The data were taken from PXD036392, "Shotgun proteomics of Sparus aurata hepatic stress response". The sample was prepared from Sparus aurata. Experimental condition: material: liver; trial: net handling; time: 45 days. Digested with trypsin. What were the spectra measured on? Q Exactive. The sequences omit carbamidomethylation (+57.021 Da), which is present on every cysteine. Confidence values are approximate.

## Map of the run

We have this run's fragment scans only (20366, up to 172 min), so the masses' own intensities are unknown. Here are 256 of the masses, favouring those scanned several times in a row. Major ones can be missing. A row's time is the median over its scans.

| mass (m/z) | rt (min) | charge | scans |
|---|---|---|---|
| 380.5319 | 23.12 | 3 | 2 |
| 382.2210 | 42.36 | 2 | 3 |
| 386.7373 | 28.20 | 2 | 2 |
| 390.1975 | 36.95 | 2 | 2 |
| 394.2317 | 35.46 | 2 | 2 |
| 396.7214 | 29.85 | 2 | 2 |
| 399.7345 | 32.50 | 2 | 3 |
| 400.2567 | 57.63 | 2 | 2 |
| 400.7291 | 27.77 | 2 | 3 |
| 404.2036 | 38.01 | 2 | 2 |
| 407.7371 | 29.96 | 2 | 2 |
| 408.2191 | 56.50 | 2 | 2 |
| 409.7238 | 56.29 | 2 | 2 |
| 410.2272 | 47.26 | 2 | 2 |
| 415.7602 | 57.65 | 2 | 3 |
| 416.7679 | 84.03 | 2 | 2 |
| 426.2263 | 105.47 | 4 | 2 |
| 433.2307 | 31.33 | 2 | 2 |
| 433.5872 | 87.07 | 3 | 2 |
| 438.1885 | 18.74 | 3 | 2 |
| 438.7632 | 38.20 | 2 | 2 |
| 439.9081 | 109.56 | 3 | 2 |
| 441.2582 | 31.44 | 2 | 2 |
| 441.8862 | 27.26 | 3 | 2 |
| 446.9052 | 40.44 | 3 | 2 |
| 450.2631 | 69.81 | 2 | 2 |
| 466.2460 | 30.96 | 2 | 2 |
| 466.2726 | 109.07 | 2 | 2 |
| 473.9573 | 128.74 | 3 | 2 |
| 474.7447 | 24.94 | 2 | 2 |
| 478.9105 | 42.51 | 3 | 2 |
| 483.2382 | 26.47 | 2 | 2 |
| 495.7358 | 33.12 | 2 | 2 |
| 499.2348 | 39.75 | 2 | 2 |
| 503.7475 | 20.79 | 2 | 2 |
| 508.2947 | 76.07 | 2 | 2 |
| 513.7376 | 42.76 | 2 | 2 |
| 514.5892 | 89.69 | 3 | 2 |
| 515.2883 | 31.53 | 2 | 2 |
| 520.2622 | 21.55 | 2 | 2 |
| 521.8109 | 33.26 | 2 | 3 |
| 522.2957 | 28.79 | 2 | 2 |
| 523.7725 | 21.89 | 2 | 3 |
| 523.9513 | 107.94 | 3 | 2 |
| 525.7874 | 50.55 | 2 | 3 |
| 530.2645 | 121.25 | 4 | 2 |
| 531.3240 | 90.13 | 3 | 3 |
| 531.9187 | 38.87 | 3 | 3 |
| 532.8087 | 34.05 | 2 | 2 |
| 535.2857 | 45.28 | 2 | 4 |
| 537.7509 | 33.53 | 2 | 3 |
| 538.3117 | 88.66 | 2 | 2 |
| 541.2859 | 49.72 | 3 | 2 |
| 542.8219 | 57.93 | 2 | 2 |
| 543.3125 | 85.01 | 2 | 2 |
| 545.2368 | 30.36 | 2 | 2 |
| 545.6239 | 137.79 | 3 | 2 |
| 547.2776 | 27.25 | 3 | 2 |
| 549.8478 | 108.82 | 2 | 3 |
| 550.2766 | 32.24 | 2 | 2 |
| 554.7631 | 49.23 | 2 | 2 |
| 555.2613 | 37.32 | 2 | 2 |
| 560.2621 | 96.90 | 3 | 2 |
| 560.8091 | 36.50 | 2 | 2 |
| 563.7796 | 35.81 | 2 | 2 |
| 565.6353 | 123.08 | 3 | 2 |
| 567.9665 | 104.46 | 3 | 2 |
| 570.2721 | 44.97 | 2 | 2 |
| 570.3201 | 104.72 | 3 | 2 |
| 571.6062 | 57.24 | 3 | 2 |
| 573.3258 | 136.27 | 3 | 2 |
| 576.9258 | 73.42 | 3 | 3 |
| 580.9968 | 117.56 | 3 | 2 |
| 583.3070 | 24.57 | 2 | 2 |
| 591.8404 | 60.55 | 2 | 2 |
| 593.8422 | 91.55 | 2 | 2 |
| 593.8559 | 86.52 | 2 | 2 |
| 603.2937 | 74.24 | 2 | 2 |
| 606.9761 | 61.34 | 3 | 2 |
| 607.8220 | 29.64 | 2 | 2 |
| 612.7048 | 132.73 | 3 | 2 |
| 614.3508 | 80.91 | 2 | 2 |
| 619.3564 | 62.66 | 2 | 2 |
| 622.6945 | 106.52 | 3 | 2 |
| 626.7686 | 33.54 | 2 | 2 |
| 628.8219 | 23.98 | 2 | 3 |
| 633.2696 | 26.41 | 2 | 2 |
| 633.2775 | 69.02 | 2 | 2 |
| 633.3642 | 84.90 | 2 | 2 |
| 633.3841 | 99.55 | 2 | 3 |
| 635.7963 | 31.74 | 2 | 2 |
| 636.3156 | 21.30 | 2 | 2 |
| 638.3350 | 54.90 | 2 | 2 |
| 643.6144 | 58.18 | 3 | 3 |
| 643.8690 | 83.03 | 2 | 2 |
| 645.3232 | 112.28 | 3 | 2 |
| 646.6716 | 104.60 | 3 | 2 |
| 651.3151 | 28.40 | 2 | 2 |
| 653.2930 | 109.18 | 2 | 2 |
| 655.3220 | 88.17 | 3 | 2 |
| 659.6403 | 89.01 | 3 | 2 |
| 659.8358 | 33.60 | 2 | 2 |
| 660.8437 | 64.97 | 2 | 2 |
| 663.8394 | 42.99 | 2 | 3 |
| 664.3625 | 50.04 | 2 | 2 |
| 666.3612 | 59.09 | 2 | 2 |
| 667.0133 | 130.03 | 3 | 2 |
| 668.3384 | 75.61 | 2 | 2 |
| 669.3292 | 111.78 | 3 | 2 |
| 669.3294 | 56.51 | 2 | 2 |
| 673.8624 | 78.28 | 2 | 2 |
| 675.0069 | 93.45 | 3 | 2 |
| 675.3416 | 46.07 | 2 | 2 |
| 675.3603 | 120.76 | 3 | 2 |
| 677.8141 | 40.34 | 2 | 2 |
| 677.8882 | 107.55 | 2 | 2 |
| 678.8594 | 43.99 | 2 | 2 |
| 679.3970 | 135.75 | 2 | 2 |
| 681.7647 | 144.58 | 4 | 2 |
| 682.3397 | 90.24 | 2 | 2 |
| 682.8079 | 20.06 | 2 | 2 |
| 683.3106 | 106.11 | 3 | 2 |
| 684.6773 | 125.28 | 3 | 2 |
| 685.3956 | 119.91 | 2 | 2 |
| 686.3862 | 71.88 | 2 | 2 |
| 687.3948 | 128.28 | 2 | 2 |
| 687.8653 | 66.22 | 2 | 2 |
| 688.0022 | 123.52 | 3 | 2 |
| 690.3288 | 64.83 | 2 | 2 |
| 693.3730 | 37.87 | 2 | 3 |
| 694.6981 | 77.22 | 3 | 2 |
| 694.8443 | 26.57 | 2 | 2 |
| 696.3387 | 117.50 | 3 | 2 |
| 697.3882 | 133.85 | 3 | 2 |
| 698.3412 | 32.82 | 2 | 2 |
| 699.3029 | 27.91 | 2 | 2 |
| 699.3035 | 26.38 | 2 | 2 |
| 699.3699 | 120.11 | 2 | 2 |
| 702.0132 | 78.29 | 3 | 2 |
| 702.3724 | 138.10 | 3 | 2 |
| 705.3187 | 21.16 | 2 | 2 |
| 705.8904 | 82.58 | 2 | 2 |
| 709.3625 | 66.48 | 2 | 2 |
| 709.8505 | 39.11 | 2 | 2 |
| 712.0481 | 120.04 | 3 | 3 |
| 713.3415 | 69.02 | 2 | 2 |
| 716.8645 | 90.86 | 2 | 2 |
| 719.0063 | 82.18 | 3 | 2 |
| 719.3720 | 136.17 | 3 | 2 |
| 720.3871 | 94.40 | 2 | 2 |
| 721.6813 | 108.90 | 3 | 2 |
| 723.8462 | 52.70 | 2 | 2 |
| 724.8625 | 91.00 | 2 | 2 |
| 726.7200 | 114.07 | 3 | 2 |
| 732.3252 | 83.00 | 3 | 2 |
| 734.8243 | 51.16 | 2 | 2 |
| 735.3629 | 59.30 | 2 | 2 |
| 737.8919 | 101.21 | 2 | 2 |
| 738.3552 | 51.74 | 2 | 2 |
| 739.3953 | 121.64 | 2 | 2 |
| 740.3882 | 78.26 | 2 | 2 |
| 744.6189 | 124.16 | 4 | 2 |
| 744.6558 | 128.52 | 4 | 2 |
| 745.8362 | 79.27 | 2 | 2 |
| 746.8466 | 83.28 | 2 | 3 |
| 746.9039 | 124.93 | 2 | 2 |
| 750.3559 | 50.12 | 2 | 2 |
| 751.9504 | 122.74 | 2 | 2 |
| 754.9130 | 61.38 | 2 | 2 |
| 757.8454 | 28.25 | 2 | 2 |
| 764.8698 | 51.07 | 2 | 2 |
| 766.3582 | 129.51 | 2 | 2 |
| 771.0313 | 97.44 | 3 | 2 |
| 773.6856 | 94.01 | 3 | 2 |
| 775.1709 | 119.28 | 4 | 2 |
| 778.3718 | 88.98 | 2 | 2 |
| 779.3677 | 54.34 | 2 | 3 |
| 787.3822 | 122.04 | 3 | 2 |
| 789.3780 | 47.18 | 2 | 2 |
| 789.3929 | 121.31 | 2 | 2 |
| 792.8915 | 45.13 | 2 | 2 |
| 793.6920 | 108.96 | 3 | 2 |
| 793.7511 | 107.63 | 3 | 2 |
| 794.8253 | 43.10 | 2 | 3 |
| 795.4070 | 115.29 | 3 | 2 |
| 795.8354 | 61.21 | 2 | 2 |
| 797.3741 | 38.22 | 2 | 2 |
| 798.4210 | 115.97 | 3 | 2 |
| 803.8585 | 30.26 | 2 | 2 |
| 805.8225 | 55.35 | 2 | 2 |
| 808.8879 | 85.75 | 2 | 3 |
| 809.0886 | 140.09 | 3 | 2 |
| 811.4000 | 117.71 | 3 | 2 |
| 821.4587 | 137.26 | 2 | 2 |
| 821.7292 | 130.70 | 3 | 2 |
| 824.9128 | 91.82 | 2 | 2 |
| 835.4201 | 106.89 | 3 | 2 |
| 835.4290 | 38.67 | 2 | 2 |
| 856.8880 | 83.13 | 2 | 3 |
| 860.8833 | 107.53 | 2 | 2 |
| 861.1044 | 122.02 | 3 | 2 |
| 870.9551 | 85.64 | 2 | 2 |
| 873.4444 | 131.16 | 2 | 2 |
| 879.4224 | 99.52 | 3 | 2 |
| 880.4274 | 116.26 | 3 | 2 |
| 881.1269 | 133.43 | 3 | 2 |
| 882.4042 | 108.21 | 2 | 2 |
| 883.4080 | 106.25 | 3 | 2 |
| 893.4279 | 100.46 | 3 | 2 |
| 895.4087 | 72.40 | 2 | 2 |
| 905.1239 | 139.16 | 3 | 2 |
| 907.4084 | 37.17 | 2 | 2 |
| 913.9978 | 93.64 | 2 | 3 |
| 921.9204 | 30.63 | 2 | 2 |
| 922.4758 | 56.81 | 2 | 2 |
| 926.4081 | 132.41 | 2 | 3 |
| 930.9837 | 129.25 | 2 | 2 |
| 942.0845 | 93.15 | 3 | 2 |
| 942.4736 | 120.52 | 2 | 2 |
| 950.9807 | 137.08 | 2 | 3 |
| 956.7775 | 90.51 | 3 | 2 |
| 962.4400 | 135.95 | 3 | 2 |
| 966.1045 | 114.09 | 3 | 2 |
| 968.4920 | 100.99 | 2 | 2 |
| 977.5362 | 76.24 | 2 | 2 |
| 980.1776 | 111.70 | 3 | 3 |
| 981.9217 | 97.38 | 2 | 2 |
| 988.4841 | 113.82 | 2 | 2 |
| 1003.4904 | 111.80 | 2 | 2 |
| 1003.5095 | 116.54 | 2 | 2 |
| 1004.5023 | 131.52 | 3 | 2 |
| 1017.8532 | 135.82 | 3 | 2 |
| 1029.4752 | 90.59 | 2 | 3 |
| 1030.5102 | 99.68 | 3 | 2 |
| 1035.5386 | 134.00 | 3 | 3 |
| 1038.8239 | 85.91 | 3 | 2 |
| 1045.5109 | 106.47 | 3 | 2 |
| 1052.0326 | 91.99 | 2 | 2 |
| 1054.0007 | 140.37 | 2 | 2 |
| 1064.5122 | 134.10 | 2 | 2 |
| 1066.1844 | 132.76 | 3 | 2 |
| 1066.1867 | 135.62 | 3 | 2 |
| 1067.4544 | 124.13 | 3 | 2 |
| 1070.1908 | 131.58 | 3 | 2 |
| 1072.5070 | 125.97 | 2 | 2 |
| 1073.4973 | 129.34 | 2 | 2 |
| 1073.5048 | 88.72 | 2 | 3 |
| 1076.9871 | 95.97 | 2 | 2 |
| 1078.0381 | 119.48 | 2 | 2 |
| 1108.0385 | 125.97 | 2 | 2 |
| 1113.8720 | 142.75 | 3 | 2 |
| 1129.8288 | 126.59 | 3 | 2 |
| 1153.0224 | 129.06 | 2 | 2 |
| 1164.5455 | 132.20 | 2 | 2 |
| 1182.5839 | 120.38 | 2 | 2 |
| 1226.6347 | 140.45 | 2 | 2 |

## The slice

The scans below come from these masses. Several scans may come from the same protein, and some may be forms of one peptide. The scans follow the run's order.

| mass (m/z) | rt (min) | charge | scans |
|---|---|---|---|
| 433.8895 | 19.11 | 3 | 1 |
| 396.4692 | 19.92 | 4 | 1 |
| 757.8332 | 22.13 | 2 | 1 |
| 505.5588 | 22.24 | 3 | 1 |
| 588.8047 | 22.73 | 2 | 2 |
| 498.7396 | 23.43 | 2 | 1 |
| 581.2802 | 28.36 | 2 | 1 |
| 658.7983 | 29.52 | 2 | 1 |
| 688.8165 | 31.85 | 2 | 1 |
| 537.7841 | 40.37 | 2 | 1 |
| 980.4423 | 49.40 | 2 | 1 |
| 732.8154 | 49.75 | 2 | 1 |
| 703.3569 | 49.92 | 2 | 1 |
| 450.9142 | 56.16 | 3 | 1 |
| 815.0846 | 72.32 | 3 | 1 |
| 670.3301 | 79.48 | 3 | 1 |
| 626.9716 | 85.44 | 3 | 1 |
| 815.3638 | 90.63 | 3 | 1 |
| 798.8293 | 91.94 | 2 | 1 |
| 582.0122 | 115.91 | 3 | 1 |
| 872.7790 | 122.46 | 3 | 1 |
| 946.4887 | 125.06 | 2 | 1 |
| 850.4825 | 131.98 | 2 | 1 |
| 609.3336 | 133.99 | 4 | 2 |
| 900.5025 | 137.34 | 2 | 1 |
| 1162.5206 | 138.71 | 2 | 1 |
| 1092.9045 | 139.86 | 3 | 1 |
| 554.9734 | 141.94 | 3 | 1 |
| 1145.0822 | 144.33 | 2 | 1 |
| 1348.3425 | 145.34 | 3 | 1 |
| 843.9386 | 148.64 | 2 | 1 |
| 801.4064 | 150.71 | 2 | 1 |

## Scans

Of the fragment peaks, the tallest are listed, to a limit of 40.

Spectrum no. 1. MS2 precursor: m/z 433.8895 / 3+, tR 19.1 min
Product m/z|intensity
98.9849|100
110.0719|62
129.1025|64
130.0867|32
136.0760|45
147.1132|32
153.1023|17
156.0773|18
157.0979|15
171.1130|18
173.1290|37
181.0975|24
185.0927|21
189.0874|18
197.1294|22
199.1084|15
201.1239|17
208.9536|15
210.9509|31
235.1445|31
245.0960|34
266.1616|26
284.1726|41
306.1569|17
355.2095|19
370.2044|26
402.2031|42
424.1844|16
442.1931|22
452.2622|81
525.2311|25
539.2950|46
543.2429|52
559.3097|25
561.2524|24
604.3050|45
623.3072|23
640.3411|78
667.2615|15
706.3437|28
Assignments: 110.0719 imm(H); 129.1025 y1-H2O+; 130.0867 y1-NH3+; 147.1132 y1+; 157.0979 int PS-CO; 171.1130 a2+; 173.1290 int TV-CO; 181.0975 b2-H2O+; 185.0927 int PS; 189.0874 int ST; 199.1084 b2+; 201.1239 int TV; 266.1616 y2-H2O+; 284.1726 y2+; 306.1569 int PAH; 355.2095 y3+; 442.1931 b5-H2O+; 452.2622 y4+; 539.2950 y5+; 543.2429 b6-H2O+; 561.2524 b6+; 640.3411 y6+
Potential peptides: {"TPSSSTVTSPAHK": "98%"}

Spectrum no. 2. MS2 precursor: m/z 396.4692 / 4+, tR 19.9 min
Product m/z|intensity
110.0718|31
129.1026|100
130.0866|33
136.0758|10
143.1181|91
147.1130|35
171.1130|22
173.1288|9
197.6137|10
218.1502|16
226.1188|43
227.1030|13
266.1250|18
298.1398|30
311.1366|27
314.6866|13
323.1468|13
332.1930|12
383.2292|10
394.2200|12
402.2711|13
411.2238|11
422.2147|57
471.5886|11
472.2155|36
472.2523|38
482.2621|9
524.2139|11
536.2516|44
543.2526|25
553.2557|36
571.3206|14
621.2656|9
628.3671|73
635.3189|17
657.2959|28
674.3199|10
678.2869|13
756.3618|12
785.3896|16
Assignments: 129.1026 y1-H2O+; 130.0866 y1-NH3+; 143.1181 a2+; 147.1130 y1+; 171.1130 b2+; 218.1502 y2+; 298.1398 int PEA; 314.6866 y6++; 402.2711 y4+; 411.2238 int PEAL; 471.5886 y13+++; 472.2155 int ARED; 482.2621 int PEALA; 628.3671 y6+
Potential peptides: {"AVAREDANKPEALAK": "90%"}

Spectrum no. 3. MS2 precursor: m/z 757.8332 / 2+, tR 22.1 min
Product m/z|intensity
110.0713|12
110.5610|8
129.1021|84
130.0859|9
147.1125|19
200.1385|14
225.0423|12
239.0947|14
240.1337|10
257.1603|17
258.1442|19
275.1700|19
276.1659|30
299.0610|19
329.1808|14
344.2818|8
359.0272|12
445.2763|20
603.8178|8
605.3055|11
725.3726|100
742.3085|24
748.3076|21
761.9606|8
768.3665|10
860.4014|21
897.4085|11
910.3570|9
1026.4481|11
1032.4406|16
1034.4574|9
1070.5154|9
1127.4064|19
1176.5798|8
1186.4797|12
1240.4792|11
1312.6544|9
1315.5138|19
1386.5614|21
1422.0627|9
Assignments: 129.1021 y1-H2O+; 130.0859 y1-NH3+; 147.1125 y1+; 200.1385 b2+; 257.1603 y2-H2O+; 258.1442 y2-NH3+; 275.1700 y2+; 329.1808 b3+; 445.2763 y4+; 605.3055 y5+; 768.3665 y6+; 897.4085 y7+; 910.3570 b7+; 1026.4481 y8+; 1127.4064 b9+; 1186.4797 y9+; 1315.5138 y10+; 1386.5614 y11+
Potential peptides: {"KAECEEYCGLQK": "99%"}

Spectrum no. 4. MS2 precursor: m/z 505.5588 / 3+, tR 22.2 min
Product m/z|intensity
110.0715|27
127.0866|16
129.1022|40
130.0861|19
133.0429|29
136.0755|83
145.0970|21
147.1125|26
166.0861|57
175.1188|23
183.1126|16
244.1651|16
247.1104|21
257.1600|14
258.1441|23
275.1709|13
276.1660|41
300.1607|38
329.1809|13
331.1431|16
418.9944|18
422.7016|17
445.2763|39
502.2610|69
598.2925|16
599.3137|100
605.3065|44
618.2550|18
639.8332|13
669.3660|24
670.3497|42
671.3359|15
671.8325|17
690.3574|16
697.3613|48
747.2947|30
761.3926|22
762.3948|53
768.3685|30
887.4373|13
The same neutral mass as scan 3, at another charge and at about the same time. Shared peaks include that scan's b3+, y1+, y2+, y4+, y5+ and y6+.
Assignments: 129.1022 y1-H2O+; 130.0861 y1-NH3+; 133.0429 imm(C(cam)); 136.0755 imm(Y); 147.1125 y1+; 183.1126 b2-NH3+; 257.1600 y2-H2O+; 258.1441 y2-NH3+; 275.1709 y2+; 329.1809 b3+; 331.1431 int CGL; 445.2763 y4+; 605.3065 y5+; 618.2550 b5+; 747.2947 b6+; 768.3685 y6+
Potential peptides: {"KAECEEYCGLQK": "99%"}
Likely interfering peptide: ATDRPGVM(ox)APPETR, charge 3, m/z 505.25; its peaks: 175.1188 y1+; 276.1660 y2+; 502.2610 y4+; 598.2925 b6+; 599.3137 y5+; 670.3497 y6+; 697.3613 b7+

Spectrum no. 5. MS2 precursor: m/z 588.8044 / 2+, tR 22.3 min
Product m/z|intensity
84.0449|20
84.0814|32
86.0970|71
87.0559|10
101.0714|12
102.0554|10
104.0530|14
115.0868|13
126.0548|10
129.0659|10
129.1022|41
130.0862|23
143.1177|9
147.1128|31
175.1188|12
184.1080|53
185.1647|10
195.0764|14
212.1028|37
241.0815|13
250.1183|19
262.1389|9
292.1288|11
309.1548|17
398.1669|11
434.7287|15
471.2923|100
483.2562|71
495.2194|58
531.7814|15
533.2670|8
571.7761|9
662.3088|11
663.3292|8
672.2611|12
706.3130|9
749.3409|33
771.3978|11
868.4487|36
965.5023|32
Assignments: 84.0814 imm(K-NH3); 86.0970 imm(L/I); 87.0559 a1+; 129.1022 y1-H2O+; 130.0862 y1-NH3+; 147.1128 y1+; 184.1080 a2+; 195.0764 b2-NH3+; 212.1028 b2+; 292.1288 b3-NH3+; 309.1548 b3+; 398.1669 int PNAD; 434.7287 y8++; 471.2923 y4+; 483.2562 y9++; 495.2194 int PPNAD; 531.7814 y10++; 706.3130 b7+; 771.3978 y7+; 868.4487 y8+; 965.5023 y9+
Potential peptides: {"NPPPNADPNIK": "99%"}

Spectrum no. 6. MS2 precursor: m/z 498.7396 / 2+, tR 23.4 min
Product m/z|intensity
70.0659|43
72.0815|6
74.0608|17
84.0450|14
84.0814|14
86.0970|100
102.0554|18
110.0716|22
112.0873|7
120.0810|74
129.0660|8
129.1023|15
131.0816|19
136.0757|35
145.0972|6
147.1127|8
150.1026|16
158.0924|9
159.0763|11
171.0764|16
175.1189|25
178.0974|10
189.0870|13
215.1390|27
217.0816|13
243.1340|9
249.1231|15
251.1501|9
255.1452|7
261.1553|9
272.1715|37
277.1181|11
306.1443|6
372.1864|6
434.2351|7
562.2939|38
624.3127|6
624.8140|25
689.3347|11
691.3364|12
Assignments: 74.0608 imm(T); 84.0450 imm(E-H2O); 102.0554 imm(E); 112.0873 imm(R-NH3); 120.0810 imm(F); 131.0816 a2+; 158.0924 y1-NH3+; 159.0763 b2+; 175.1189 y1+; 306.1443 b3+; 434.2351 y4+; 562.2939 y6+; 691.3364 y7+
Potential peptides: {"SAFEGATSAR": "99%"}

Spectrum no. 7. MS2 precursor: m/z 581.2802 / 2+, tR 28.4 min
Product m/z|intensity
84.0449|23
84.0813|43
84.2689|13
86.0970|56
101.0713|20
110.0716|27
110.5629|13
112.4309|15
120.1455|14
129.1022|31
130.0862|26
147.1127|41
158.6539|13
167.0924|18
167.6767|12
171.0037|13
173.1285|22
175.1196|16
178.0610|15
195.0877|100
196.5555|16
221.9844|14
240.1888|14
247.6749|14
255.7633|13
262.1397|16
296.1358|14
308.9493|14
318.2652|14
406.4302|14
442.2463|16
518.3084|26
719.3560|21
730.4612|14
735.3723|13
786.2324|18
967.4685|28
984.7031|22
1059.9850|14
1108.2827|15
Assignments: 84.0449 imm(Q-NH3); 84.0813 imm(K-NH3); 86.0970 imm(L/I); 101.0713 imm(Q); 110.0716 imm(H); 129.1022 y1-H2O+; 130.0862 y1-NH3+; 147.1127 y1+; 167.0924 a2+; 195.0877 b2+; 262.1397 y2+; 296.1358 b3+; 719.3560 y6+; 967.4685 y8+
Potential peptides: {"GHTFTDQLDK": "99%"}

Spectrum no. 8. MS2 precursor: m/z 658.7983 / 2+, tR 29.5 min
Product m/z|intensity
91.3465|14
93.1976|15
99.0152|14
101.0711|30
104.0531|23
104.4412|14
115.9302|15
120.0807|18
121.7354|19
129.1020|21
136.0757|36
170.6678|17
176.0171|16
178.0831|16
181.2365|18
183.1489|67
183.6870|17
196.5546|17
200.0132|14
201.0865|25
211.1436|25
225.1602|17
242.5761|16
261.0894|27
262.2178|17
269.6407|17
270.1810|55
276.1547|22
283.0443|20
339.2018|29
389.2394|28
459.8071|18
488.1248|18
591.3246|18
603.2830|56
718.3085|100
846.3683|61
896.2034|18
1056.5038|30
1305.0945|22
Assignments: 101.0711 imm(Q); 104.0531 imm(M); 129.1020 y1-H2O+; 136.0757 imm(Y); 261.0894 b2+; 276.1547 y2+; 1056.5038 y9+
Potential peptides: {"EMTSMIQGYEK": "60%"}

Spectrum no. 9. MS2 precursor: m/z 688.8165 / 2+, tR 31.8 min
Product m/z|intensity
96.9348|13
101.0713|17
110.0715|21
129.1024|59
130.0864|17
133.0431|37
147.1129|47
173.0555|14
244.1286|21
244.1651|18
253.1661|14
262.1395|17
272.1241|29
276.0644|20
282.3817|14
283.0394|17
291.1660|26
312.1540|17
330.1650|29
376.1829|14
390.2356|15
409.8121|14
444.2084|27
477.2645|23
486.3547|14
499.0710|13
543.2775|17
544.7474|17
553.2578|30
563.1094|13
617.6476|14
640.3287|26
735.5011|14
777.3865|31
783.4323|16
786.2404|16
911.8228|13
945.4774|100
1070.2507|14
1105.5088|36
Assignments: -
Potential peptides: unidentified

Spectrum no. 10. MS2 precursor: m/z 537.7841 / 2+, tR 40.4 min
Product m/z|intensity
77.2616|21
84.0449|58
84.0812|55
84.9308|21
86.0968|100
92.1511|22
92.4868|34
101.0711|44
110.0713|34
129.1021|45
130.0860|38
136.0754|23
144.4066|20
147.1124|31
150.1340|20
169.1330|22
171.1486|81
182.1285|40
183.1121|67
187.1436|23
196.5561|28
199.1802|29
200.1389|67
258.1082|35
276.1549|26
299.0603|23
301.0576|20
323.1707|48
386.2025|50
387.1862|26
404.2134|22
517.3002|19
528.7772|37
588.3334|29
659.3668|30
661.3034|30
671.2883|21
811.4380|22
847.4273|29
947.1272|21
Assignments: 84.0449 imm(E-H2O); 84.0812 imm(K-NH3); 86.0968 imm(L/I); 101.0711 a1+; 129.1021 y1-H2O+; 130.0860 y1-NH3+; 147.1124 y1+; 200.1389 a2+; 276.1549 y2+; 386.2025 y3-H2O+; 387.1862 y3-NH3+; 404.2134 y3+; 517.3002 y4+; 528.7772 prec-H2O++; 588.3334 y5+; 659.3668 y6+; 847.4273 y8+
Potential peptides: {"QVGMAALQEK": "99%"}

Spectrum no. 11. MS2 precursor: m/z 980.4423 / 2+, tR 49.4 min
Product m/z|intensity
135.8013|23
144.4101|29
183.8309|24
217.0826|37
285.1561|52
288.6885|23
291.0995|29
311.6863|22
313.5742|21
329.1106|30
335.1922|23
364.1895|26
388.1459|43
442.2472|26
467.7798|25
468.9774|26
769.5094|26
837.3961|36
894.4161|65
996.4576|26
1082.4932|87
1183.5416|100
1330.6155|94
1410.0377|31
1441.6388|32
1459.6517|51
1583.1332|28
Assignments: 217.0826 b2+; 285.1561 int NGL; 335.1922 y3+; 388.1459 b4+; 837.3961 y8+; 894.4161 y9+; 1082.4932 y11+; 1183.5416 y12+; 1330.6155 y13+; 1441.6388 y14-H2O+; 1459.6517 y14+
Potential peptides: {"SENGLEFTSTGSANTETSK": "99%"}

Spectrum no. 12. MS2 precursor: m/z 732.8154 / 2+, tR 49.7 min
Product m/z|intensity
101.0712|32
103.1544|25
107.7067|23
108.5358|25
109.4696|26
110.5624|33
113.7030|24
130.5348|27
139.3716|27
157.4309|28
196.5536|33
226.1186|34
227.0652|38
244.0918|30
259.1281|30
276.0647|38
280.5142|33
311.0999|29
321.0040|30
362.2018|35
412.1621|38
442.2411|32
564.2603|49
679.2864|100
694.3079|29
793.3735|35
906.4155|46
Assignments: 101.0712 imm(Q); 227.0652 b2-H2O+; 362.2018 y3+; 564.2603 y5+; 679.2864 y6+; 906.4155 y8+
Potential peptides: {"EDQWNIDSDTNK": "90%"}

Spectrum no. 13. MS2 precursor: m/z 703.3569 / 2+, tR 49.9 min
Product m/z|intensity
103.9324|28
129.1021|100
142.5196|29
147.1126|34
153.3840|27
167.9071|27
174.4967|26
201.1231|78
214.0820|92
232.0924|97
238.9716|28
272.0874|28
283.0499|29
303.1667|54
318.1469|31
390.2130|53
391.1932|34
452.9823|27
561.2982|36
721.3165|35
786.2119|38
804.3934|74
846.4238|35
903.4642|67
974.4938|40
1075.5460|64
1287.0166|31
Assignments: 129.1021 y1-H2O+; 147.1126 y1+; 201.1231 int VT; 214.0820 b3-H2O+; 232.0924 b3+; 390.2130 y3+; 804.3934 y7+; 903.4642 y8+; 974.4938 y9+; 1075.5460 y10+
Potential peptides: {"SSGVTAVSQQAWGK": "99%"}

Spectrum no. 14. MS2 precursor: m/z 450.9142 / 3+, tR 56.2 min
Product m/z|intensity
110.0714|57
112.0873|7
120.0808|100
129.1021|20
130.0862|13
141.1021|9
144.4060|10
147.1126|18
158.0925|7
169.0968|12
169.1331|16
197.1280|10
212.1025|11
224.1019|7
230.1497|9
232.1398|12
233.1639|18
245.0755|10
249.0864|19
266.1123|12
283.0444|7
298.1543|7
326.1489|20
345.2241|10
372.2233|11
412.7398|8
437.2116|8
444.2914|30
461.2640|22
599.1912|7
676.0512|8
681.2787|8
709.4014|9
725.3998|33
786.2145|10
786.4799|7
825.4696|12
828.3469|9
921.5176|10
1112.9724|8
Assignments: 110.0714 imm(H); 112.0873 imm(R-NH3); 120.0808 imm(F); 141.1021 int PA-CO; 158.0925 y1-NH3+; 169.0968 int PA; 169.1331 int PV-CO; 197.1280 int PV; 212.1025 b2+; 232.1398 y2+; 266.1123 b3-NH3+; 345.2241 y3+; 412.7398 y8++; 444.2914 y4+; 461.2640 y9++; 725.3998 y7+; 921.5176 y9+
Potential peptides: {"NPAFPVGSHVIGR": "99%"}

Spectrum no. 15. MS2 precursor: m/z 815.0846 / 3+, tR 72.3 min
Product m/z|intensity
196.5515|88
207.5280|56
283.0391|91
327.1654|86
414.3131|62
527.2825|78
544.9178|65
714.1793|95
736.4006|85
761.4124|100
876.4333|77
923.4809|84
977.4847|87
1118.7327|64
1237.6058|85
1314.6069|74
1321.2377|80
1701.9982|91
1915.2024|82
Assignments: 327.1654 b4+; 527.2825 b6+; 761.4124 y7+; 876.4333 y8+; 923.4809 b10+; 977.4847 y9+; 1237.6058 y11+
Potential peptides: {"SPAAVTPTPTPSVPYTN(deam)GTTVQQK": "90%"}

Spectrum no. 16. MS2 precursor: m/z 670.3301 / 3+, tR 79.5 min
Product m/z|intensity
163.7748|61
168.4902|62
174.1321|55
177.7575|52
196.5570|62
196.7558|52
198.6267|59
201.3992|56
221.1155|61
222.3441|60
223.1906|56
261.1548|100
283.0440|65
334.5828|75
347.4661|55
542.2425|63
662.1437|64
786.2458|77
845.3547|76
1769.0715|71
Assignments: 261.1548 y2+; 542.2425 b4+; 845.3547 b7-H2O+
Potential peptides: {"HFEQYGTLTDCVVVVNK": "60%"}

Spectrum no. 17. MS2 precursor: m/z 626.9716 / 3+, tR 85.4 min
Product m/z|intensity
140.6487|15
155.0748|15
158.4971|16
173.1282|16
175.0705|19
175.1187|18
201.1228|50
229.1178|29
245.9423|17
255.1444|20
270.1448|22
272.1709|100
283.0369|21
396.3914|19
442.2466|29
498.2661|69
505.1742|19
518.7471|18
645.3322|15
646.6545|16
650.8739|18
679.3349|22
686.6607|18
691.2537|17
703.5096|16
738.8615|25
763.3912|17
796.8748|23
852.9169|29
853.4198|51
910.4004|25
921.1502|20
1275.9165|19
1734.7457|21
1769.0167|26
Assignments: 175.0705 b2+; 175.1187 y1+; 255.1444 y2-NH3+; 270.1448 b3-H2O+; 272.1709 y2+; 498.2661 y4+; 645.3322 y5+; 679.3349 y11-H2O++; 738.8615 y12++; 852.9169 y14++; 853.4198 y14++ isotope
Potential peptides: {"SSLDTDRLVSCFPEPR": "90%"}

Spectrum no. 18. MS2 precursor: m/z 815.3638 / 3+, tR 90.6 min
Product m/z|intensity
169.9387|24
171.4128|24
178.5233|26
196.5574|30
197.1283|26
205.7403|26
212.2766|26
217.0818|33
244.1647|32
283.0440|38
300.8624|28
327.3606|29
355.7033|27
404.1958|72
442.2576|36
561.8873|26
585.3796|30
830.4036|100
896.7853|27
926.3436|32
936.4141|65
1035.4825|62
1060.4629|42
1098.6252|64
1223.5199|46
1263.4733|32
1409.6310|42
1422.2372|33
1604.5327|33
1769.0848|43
Assignments: 217.0818 a2+; 244.1647 y2+; 404.1958 y3+; 830.4036 y7+; 936.4141 b8+; 1035.4825 b9+; 1060.4629 y9+; 1223.5199 y10+
Potential peptides: {"DEQGQIHQVWYDDPESICPK": "90%"}

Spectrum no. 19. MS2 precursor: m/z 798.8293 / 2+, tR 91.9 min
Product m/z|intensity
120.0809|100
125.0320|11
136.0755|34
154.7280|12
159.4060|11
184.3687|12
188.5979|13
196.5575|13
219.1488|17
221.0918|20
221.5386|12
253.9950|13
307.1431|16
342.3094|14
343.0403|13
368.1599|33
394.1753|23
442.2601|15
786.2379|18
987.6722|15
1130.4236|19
Assignments: 120.0809 imm(F); 136.0755 imm(Y); 221.0918 b2+; 307.1431 y2+; 368.1599 b3+; 394.1753 y3+; 1130.4236 y9+
Potential peptides: {"YGFVDFESEESCK": "90%"}

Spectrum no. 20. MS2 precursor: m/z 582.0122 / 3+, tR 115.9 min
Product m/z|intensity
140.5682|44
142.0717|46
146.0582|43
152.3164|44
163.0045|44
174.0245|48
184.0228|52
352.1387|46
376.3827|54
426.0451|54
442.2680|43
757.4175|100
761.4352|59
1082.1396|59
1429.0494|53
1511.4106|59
Assignments: 757.4175 b7+; 761.4352 y7+
Potential peptides: {"ISRGTIEILSDVSLIK": "60%"}

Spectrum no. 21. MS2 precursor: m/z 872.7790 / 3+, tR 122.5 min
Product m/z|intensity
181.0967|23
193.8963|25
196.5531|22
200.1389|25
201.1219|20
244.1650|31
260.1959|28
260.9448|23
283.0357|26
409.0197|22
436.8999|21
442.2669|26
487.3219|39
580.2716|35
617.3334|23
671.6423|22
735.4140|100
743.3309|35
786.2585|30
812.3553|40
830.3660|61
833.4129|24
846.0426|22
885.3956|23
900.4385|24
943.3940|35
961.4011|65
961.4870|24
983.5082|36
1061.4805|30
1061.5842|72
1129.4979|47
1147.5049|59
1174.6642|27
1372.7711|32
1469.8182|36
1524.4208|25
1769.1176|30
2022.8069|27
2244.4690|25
Assignments: 201.1219 int IS; 244.1650 y4++; 260.1959 y2+; 487.3219 y4+; 580.2716 b5+; 735.4140 y14++; 743.3309 b6+; 812.3553 b7-H2O+; 830.3660 b7+; 943.3940 b8-H2O+; 961.4011 b8+; 1061.5842 y10+; 1129.4979 b10-H2O+; 1147.5049 b10+; 1174.6642 y11+; 1372.7711 y13+; 1469.8182 y14+
Potential peptides: {"HAEIEYSMVSPPTISTSAIDLNLK": "90%"}

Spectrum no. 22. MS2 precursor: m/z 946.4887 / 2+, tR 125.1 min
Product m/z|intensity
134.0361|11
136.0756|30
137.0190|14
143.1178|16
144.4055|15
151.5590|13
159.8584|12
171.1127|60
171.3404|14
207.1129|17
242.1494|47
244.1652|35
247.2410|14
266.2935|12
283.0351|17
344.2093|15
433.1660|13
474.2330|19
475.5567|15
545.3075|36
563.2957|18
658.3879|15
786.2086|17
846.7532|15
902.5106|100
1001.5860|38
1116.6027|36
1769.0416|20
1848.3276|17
Assignments: 136.0756 imm(Y); 143.1178 a2+; 171.1127 b2+; 242.1494 b3+; 244.1652 y2+; 545.3075 y5+; 658.3879 y6+; 902.5106 y8+; 1001.5860 y9+; 1116.6027 y10+
Potential peptides: {"AVAYNEQDVPFLGPFPK": "90%"}

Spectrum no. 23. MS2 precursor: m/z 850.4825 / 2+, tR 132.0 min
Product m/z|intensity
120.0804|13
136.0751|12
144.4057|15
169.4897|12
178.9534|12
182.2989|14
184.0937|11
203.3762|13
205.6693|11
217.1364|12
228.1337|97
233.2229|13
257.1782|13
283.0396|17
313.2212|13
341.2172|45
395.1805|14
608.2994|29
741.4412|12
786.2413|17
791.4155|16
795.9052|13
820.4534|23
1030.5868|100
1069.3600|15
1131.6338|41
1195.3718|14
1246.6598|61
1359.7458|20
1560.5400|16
Assignments: 228.1337 b2+; 313.2212 a3+; 341.2172 b3+; 608.2994 y6+; 820.4534 y8+; 1030.5868 y10+; 1131.6338 y11+; 1246.6598 y12+; 1359.7458 y13+
Potential peptides: {"LNLLDTPLLVSSGTTR": "90%"}

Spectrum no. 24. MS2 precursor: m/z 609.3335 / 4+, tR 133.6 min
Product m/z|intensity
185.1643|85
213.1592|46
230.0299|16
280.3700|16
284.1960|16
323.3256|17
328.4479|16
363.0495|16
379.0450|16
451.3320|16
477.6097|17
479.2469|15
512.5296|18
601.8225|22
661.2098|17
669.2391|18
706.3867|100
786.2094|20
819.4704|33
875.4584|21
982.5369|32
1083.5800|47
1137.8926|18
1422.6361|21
Assignments: 185.1643 a2+; 213.1592 b2+; 284.1960 b3+; 601.8225 y10-H2O++; 706.3867 y6+; 819.4704 y7+; 982.5369 y8+; 1083.5800 y9+
Potential peptides: {"VLAFGAKPESTLHTYLPSFLSR": "90%"}

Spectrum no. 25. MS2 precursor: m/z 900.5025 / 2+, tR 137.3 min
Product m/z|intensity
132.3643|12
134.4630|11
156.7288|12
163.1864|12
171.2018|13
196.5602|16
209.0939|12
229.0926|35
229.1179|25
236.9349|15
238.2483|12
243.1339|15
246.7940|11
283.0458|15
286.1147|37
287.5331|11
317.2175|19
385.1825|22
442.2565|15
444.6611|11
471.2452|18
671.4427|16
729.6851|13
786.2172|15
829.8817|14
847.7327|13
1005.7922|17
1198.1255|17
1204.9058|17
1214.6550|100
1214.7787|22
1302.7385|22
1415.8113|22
Assignments: 229.0926 b2+; 286.1147 b3+; 317.2175 y3+; 385.1825 b4+; 671.4427 y6+; 1302.7385 y11+; 1415.8113 y12+
Potential peptides: {"NNGVLFENQLLQIGIK": "55%", "NNGVIFENQLLQIGLK": "30%"}
The I/L forms fit the peaks equally well.

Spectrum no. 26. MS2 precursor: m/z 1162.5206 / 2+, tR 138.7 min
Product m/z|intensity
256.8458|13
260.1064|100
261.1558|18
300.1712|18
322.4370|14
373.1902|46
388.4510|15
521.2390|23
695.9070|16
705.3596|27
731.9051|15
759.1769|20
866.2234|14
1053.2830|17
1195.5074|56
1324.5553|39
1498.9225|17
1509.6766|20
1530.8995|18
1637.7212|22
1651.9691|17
Assignments: 260.1064 b2+; 261.1558 y2+; 300.1712 int LW; 373.1902 b3+; 521.2390 y4+; 705.3596 y6+; 1195.5074 y10+; 1324.5553 y11+; 1637.7212 y14+
Potential peptides: {"MQLWQEALESCNEALEMNK": "90%"}

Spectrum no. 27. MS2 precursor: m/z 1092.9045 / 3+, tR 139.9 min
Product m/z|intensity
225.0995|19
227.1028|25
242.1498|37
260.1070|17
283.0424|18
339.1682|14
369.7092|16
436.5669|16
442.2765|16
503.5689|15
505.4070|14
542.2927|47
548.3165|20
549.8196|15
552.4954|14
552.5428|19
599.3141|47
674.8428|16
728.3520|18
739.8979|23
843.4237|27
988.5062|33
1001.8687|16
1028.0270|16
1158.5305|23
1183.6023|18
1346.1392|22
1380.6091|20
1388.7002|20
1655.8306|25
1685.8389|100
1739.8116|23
Assignments: 227.1028 int PE; 242.1498 b2+; 339.1682 b3-NH3+; 542.2927 y6+; 599.3141 y7+; 674.8428 b13-NH3++; 728.3520 y8+; 739.8979 b14++; 843.4237 y17++; 988.5062 y10+; 1388.7002 y14+; 1685.8389 y17+
Potential peptides: {"LQNSEGKPVNLQGLLPEAGETLFLEGPPGSGK": "90%"}

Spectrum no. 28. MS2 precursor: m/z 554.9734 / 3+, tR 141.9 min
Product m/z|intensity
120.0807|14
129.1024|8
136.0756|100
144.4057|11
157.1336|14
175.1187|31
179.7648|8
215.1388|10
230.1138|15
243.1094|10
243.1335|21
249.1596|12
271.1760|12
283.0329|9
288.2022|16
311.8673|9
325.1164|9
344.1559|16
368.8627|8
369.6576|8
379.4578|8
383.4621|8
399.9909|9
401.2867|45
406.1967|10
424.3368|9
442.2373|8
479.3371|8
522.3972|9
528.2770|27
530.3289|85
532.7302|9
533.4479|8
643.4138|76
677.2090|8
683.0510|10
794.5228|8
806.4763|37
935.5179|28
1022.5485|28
Assignments: 136.0756 imm(Y); 157.1336 a2+; 175.1187 y1+; 215.1388 int LE-CO; 230.1138 int TQ; 243.1094 int QN; 243.1335 int LE; 271.1760 y2-NH3+; 288.2022 y2+; 344.1559 int TQN; 401.2867 y3+; 406.1967 int EYL; 528.2770 b5+; 530.3289 y4+; 643.4138 y5+; 806.4763 y6+; 935.5179 y7+; 1022.5485 y8+
Potential peptides: {"IATQNLSEYLELLR": "99%"}

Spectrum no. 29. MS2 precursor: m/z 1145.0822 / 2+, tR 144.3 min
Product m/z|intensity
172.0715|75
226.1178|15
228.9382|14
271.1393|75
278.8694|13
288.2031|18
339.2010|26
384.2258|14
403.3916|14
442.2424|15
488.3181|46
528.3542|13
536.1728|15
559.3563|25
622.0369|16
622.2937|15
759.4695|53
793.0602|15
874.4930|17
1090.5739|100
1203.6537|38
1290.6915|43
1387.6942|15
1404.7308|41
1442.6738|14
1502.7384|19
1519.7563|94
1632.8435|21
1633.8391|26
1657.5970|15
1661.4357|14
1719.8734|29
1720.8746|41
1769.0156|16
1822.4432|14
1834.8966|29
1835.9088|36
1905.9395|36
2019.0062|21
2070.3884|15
Assignments: 172.0715 b2+; 271.1393 b3+; 288.2031 y2+; 384.2258 b4+; 488.3181 y4+; 559.3563 y5+; 759.4695 y7+; 874.4930 y8+; 1090.5739 y10+; 1203.6537 y11+; 1290.6915 y12+; 1387.6942 y13-NH3+; 1404.7308 y13+; 1502.7384 y14-NH3+; 1519.7563 y14+; 1632.8435 y15+; 1633.8391 y15+ isotope; 1719.8734 y16+; 1720.8746 y16+ isotope; 1834.8966 y17+; 1835.9088 y17+ isotope; 1905.9395 y18+; 2019.0062 y19+
Potential peptides: {"GNVLADSIDNSISEDSLASLIR": "99%"}

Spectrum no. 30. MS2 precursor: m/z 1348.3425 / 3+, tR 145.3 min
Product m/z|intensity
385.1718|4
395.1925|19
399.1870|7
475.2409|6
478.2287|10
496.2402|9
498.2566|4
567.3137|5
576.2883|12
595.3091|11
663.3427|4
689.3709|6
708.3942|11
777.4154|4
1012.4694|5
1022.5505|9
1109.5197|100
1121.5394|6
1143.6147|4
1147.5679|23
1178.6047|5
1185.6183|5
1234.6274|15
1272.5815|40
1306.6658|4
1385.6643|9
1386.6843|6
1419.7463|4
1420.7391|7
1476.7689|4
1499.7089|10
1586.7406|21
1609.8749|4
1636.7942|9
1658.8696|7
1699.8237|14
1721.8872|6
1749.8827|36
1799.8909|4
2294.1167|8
Assignments: 395.1925 int PPAE; 399.1870 b4-H2O+; 475.2409 y4+; 478.2287 int SNLY; 496.2402 int PPAET; 498.2566 b5-H2O+; 576.2883 y5+; 595.3091 b6-H2O+; 663.3427 int PLTDHV; 689.3709 y6+; 708.3942 b7-H2O+; 1012.4694 y8+; 1109.5197 y9+; 1147.5679 y20++; 1178.6047 b11+; 1272.5815 y10+; 1306.6658 b12+; 1385.6643 y11+; 1419.7463 b13+; 1476.7689 b14+; 1499.7089 y12+; 1586.7406 y13+; 1636.7942 b15+; 1699.8237 y14+; 1721.8872 a16+; 1749.8827 b16+; 2294.1167 y20+
Potential peptides: {"LSESVPLTDHVQLGCIPPAETVLSNLYPCYITGWGR": "90%"}

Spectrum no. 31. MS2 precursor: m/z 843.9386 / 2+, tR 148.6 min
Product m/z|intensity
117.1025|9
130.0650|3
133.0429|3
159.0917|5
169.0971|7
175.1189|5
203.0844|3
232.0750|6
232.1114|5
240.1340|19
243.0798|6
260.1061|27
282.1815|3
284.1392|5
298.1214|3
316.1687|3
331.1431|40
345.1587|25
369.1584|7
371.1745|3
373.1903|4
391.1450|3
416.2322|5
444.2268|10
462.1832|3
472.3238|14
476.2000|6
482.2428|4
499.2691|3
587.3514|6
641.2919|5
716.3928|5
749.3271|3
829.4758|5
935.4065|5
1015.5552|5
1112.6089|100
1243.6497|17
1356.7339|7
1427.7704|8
Assignments: 133.0429 imm(C(cam)); 159.0917 imm(W); 175.1189 y1+; 232.0750 int CA; 232.1114 a2+; 260.1061 b2+; 284.1392 int PW; 316.1687 int ALM; 331.1431 b3+; 345.1587 int CAL; 416.2322 a4+; 444.2268 b4+; 472.3238 y4+; 476.2000 int CALM; 587.3514 y5+; 641.2919 int PWIED; 716.3928 y6+; 829.4758 y7+; 1015.5552 y8+; 1112.6089 y9+; 1243.6497 y10+; 1356.7339 y11+; 1427.7704 y12+
Potential peptides: {"VCALMPWIEDILAR": "99%"}

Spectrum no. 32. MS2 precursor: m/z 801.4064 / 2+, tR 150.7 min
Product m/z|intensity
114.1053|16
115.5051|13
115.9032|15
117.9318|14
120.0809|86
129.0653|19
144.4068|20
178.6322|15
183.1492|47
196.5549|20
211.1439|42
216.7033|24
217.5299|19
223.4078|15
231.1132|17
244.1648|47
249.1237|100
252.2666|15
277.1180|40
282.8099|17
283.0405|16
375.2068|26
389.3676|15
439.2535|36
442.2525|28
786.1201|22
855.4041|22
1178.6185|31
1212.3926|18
Assignments: 120.0809 imm(F); 183.1492 int PL-CO; 211.1439 int PL; 244.1648 y2+; 249.1237 a2+; 277.1180 b2+; 375.2068 y3+; 439.2535 int PLLD; 855.4041 y7+; 1178.6185 y10+
Potential peptides: {"EFFPLLDFAFMPK": "90%"}

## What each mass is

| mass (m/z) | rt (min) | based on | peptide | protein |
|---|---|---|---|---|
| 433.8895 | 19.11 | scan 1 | TPSSSTVTSPAHK | TMEM214 |
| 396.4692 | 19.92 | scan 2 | AVAREDANKPEALAK | HNRNPA0 |
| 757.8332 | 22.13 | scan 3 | KAECEEYCGLQK | Protein AMBP (A0A671WGZ9) |
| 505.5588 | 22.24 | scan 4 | KAECEEYCGLQK | Protein AMBP (A0A671WGZ9) |
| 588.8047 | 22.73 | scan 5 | NPPPNADPNIK | FUBP1 |
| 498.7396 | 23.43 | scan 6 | SAFEGATSAR | Nucleolin-like (A0A671XDQ5) |
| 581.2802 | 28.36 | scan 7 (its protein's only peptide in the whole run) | GHTFTDQLDK | MMAB (rests on one peptide) |
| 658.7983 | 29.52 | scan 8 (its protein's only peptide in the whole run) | EMTSMIQGYEK (uncertain) | si:dkey-185m8.2, if the peptide is right (rests on one peptide) |
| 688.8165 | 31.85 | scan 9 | unknown | - |
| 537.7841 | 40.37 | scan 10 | QVGMAALQEK | Bactericidal permeability-increasing protein (A0A671Z349) |
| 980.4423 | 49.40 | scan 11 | SENGLEFTSTGSANTETSK | VDAC1 |
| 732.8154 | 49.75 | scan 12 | EDQWNIDSDTNK | Complement component c3b, tandem duplicate 1 (A0A671TD78) |
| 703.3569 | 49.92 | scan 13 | SSGVTAVSQQAWGK | TMEM214 |
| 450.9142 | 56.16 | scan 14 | NPAFPVGSHVIGR | PTGR1 |
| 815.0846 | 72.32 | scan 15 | SPAAVTPTPTPSVPYTN(deam)GTTVQQK | EEF1D |
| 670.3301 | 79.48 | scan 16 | HFEQYGTLTDCVVVVNK (uncertain) | HNRNPA0, if the peptide is right |
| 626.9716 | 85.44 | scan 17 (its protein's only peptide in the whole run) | SSLDTDRLVSCFPEPR | PPP1R3G (rests on one peptide) |
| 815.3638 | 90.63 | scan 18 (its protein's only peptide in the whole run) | DEQGQIHQVWYDDPESICPK | CTBS (rests on one peptide) |
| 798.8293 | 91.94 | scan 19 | YGFVDFESEESCK | Nucleolin-like (A0A671XDQ5) |
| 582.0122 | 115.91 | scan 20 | ISRGTIEILSDVSLIK (uncertain) | RPLP0, if the peptide is right |
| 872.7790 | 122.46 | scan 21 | HAEIEYSMVSPPTISTSAIDLNLK | Bactericidal permeability-increasing protein (A0A671Z349) |
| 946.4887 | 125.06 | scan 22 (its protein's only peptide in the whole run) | AVAYNEQDVPFLGPFPK | SIAE (rests on one peptide) |
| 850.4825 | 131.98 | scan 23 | LNLLDTPLLVSSGTTR | Complement component c3b, tandem duplicate 1 (A0A671TD78) |
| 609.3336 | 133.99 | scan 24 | VLAFGAKPESTLHTYLPSFLSR | TMEM214 |
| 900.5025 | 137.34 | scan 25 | NNGVLFENQLLQIGIK (I or L uncertain) | AP2A1 |
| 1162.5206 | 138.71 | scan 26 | MQLWQEALESCNEALEMNK | PPID |
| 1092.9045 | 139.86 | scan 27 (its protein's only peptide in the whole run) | LQNSEGKPVNLQGLLPEAGETLFLEGPPGSGK | Ig-like domain-containing protein (A0A671XVS6) (rests on one peptide) |
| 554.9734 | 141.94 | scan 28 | IATQNLSEYLELLR | TMEM214 |
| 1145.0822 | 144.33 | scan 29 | GNVLADSIDNSISEDSLASLIR | Complement component c3b, tandem duplicate 1 (A0A671TD78) |
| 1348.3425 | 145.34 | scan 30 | LSESVPLTDHVQLGCIPPAETVLSNLYPCYITGWGR | ela3l |
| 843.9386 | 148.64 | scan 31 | VCALMPWIEDILAR | trypsin (A0A671WIX1) |
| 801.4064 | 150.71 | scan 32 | EFFPLLDFAFMPK | TMEM214 |

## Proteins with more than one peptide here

- Scans 1, 13, 24, 28 and 32: 5 peptides of Transmembrane protein 214 (TMEM214, A0A671U0S2). These scans cover residues 95-107, 231-244, 317-329, 349-370 and 514-527 of its 685 residues.
- Scans 6 and 19: 2 peptides of Nucleolin-like (LOC115573135, A0A671XDQ5). These scans cover residues 499-508 and 521-533 of its 620 residues.
- Scans 10 and 21: 2 peptides of Bactericidal permeability-increasing protein (LOC115583869, A0A671Z349). These scans cover residues 37-46 and 217-240 of its 471 residues.
- Scans 12, 23 and 29: 3 peptides of Complement component c3b, tandem duplicate 1 (LOC115587157, A0A671TD78). These scans cover residues 402-417, 1051-1072 and 1661-1672 of its 1719 residues.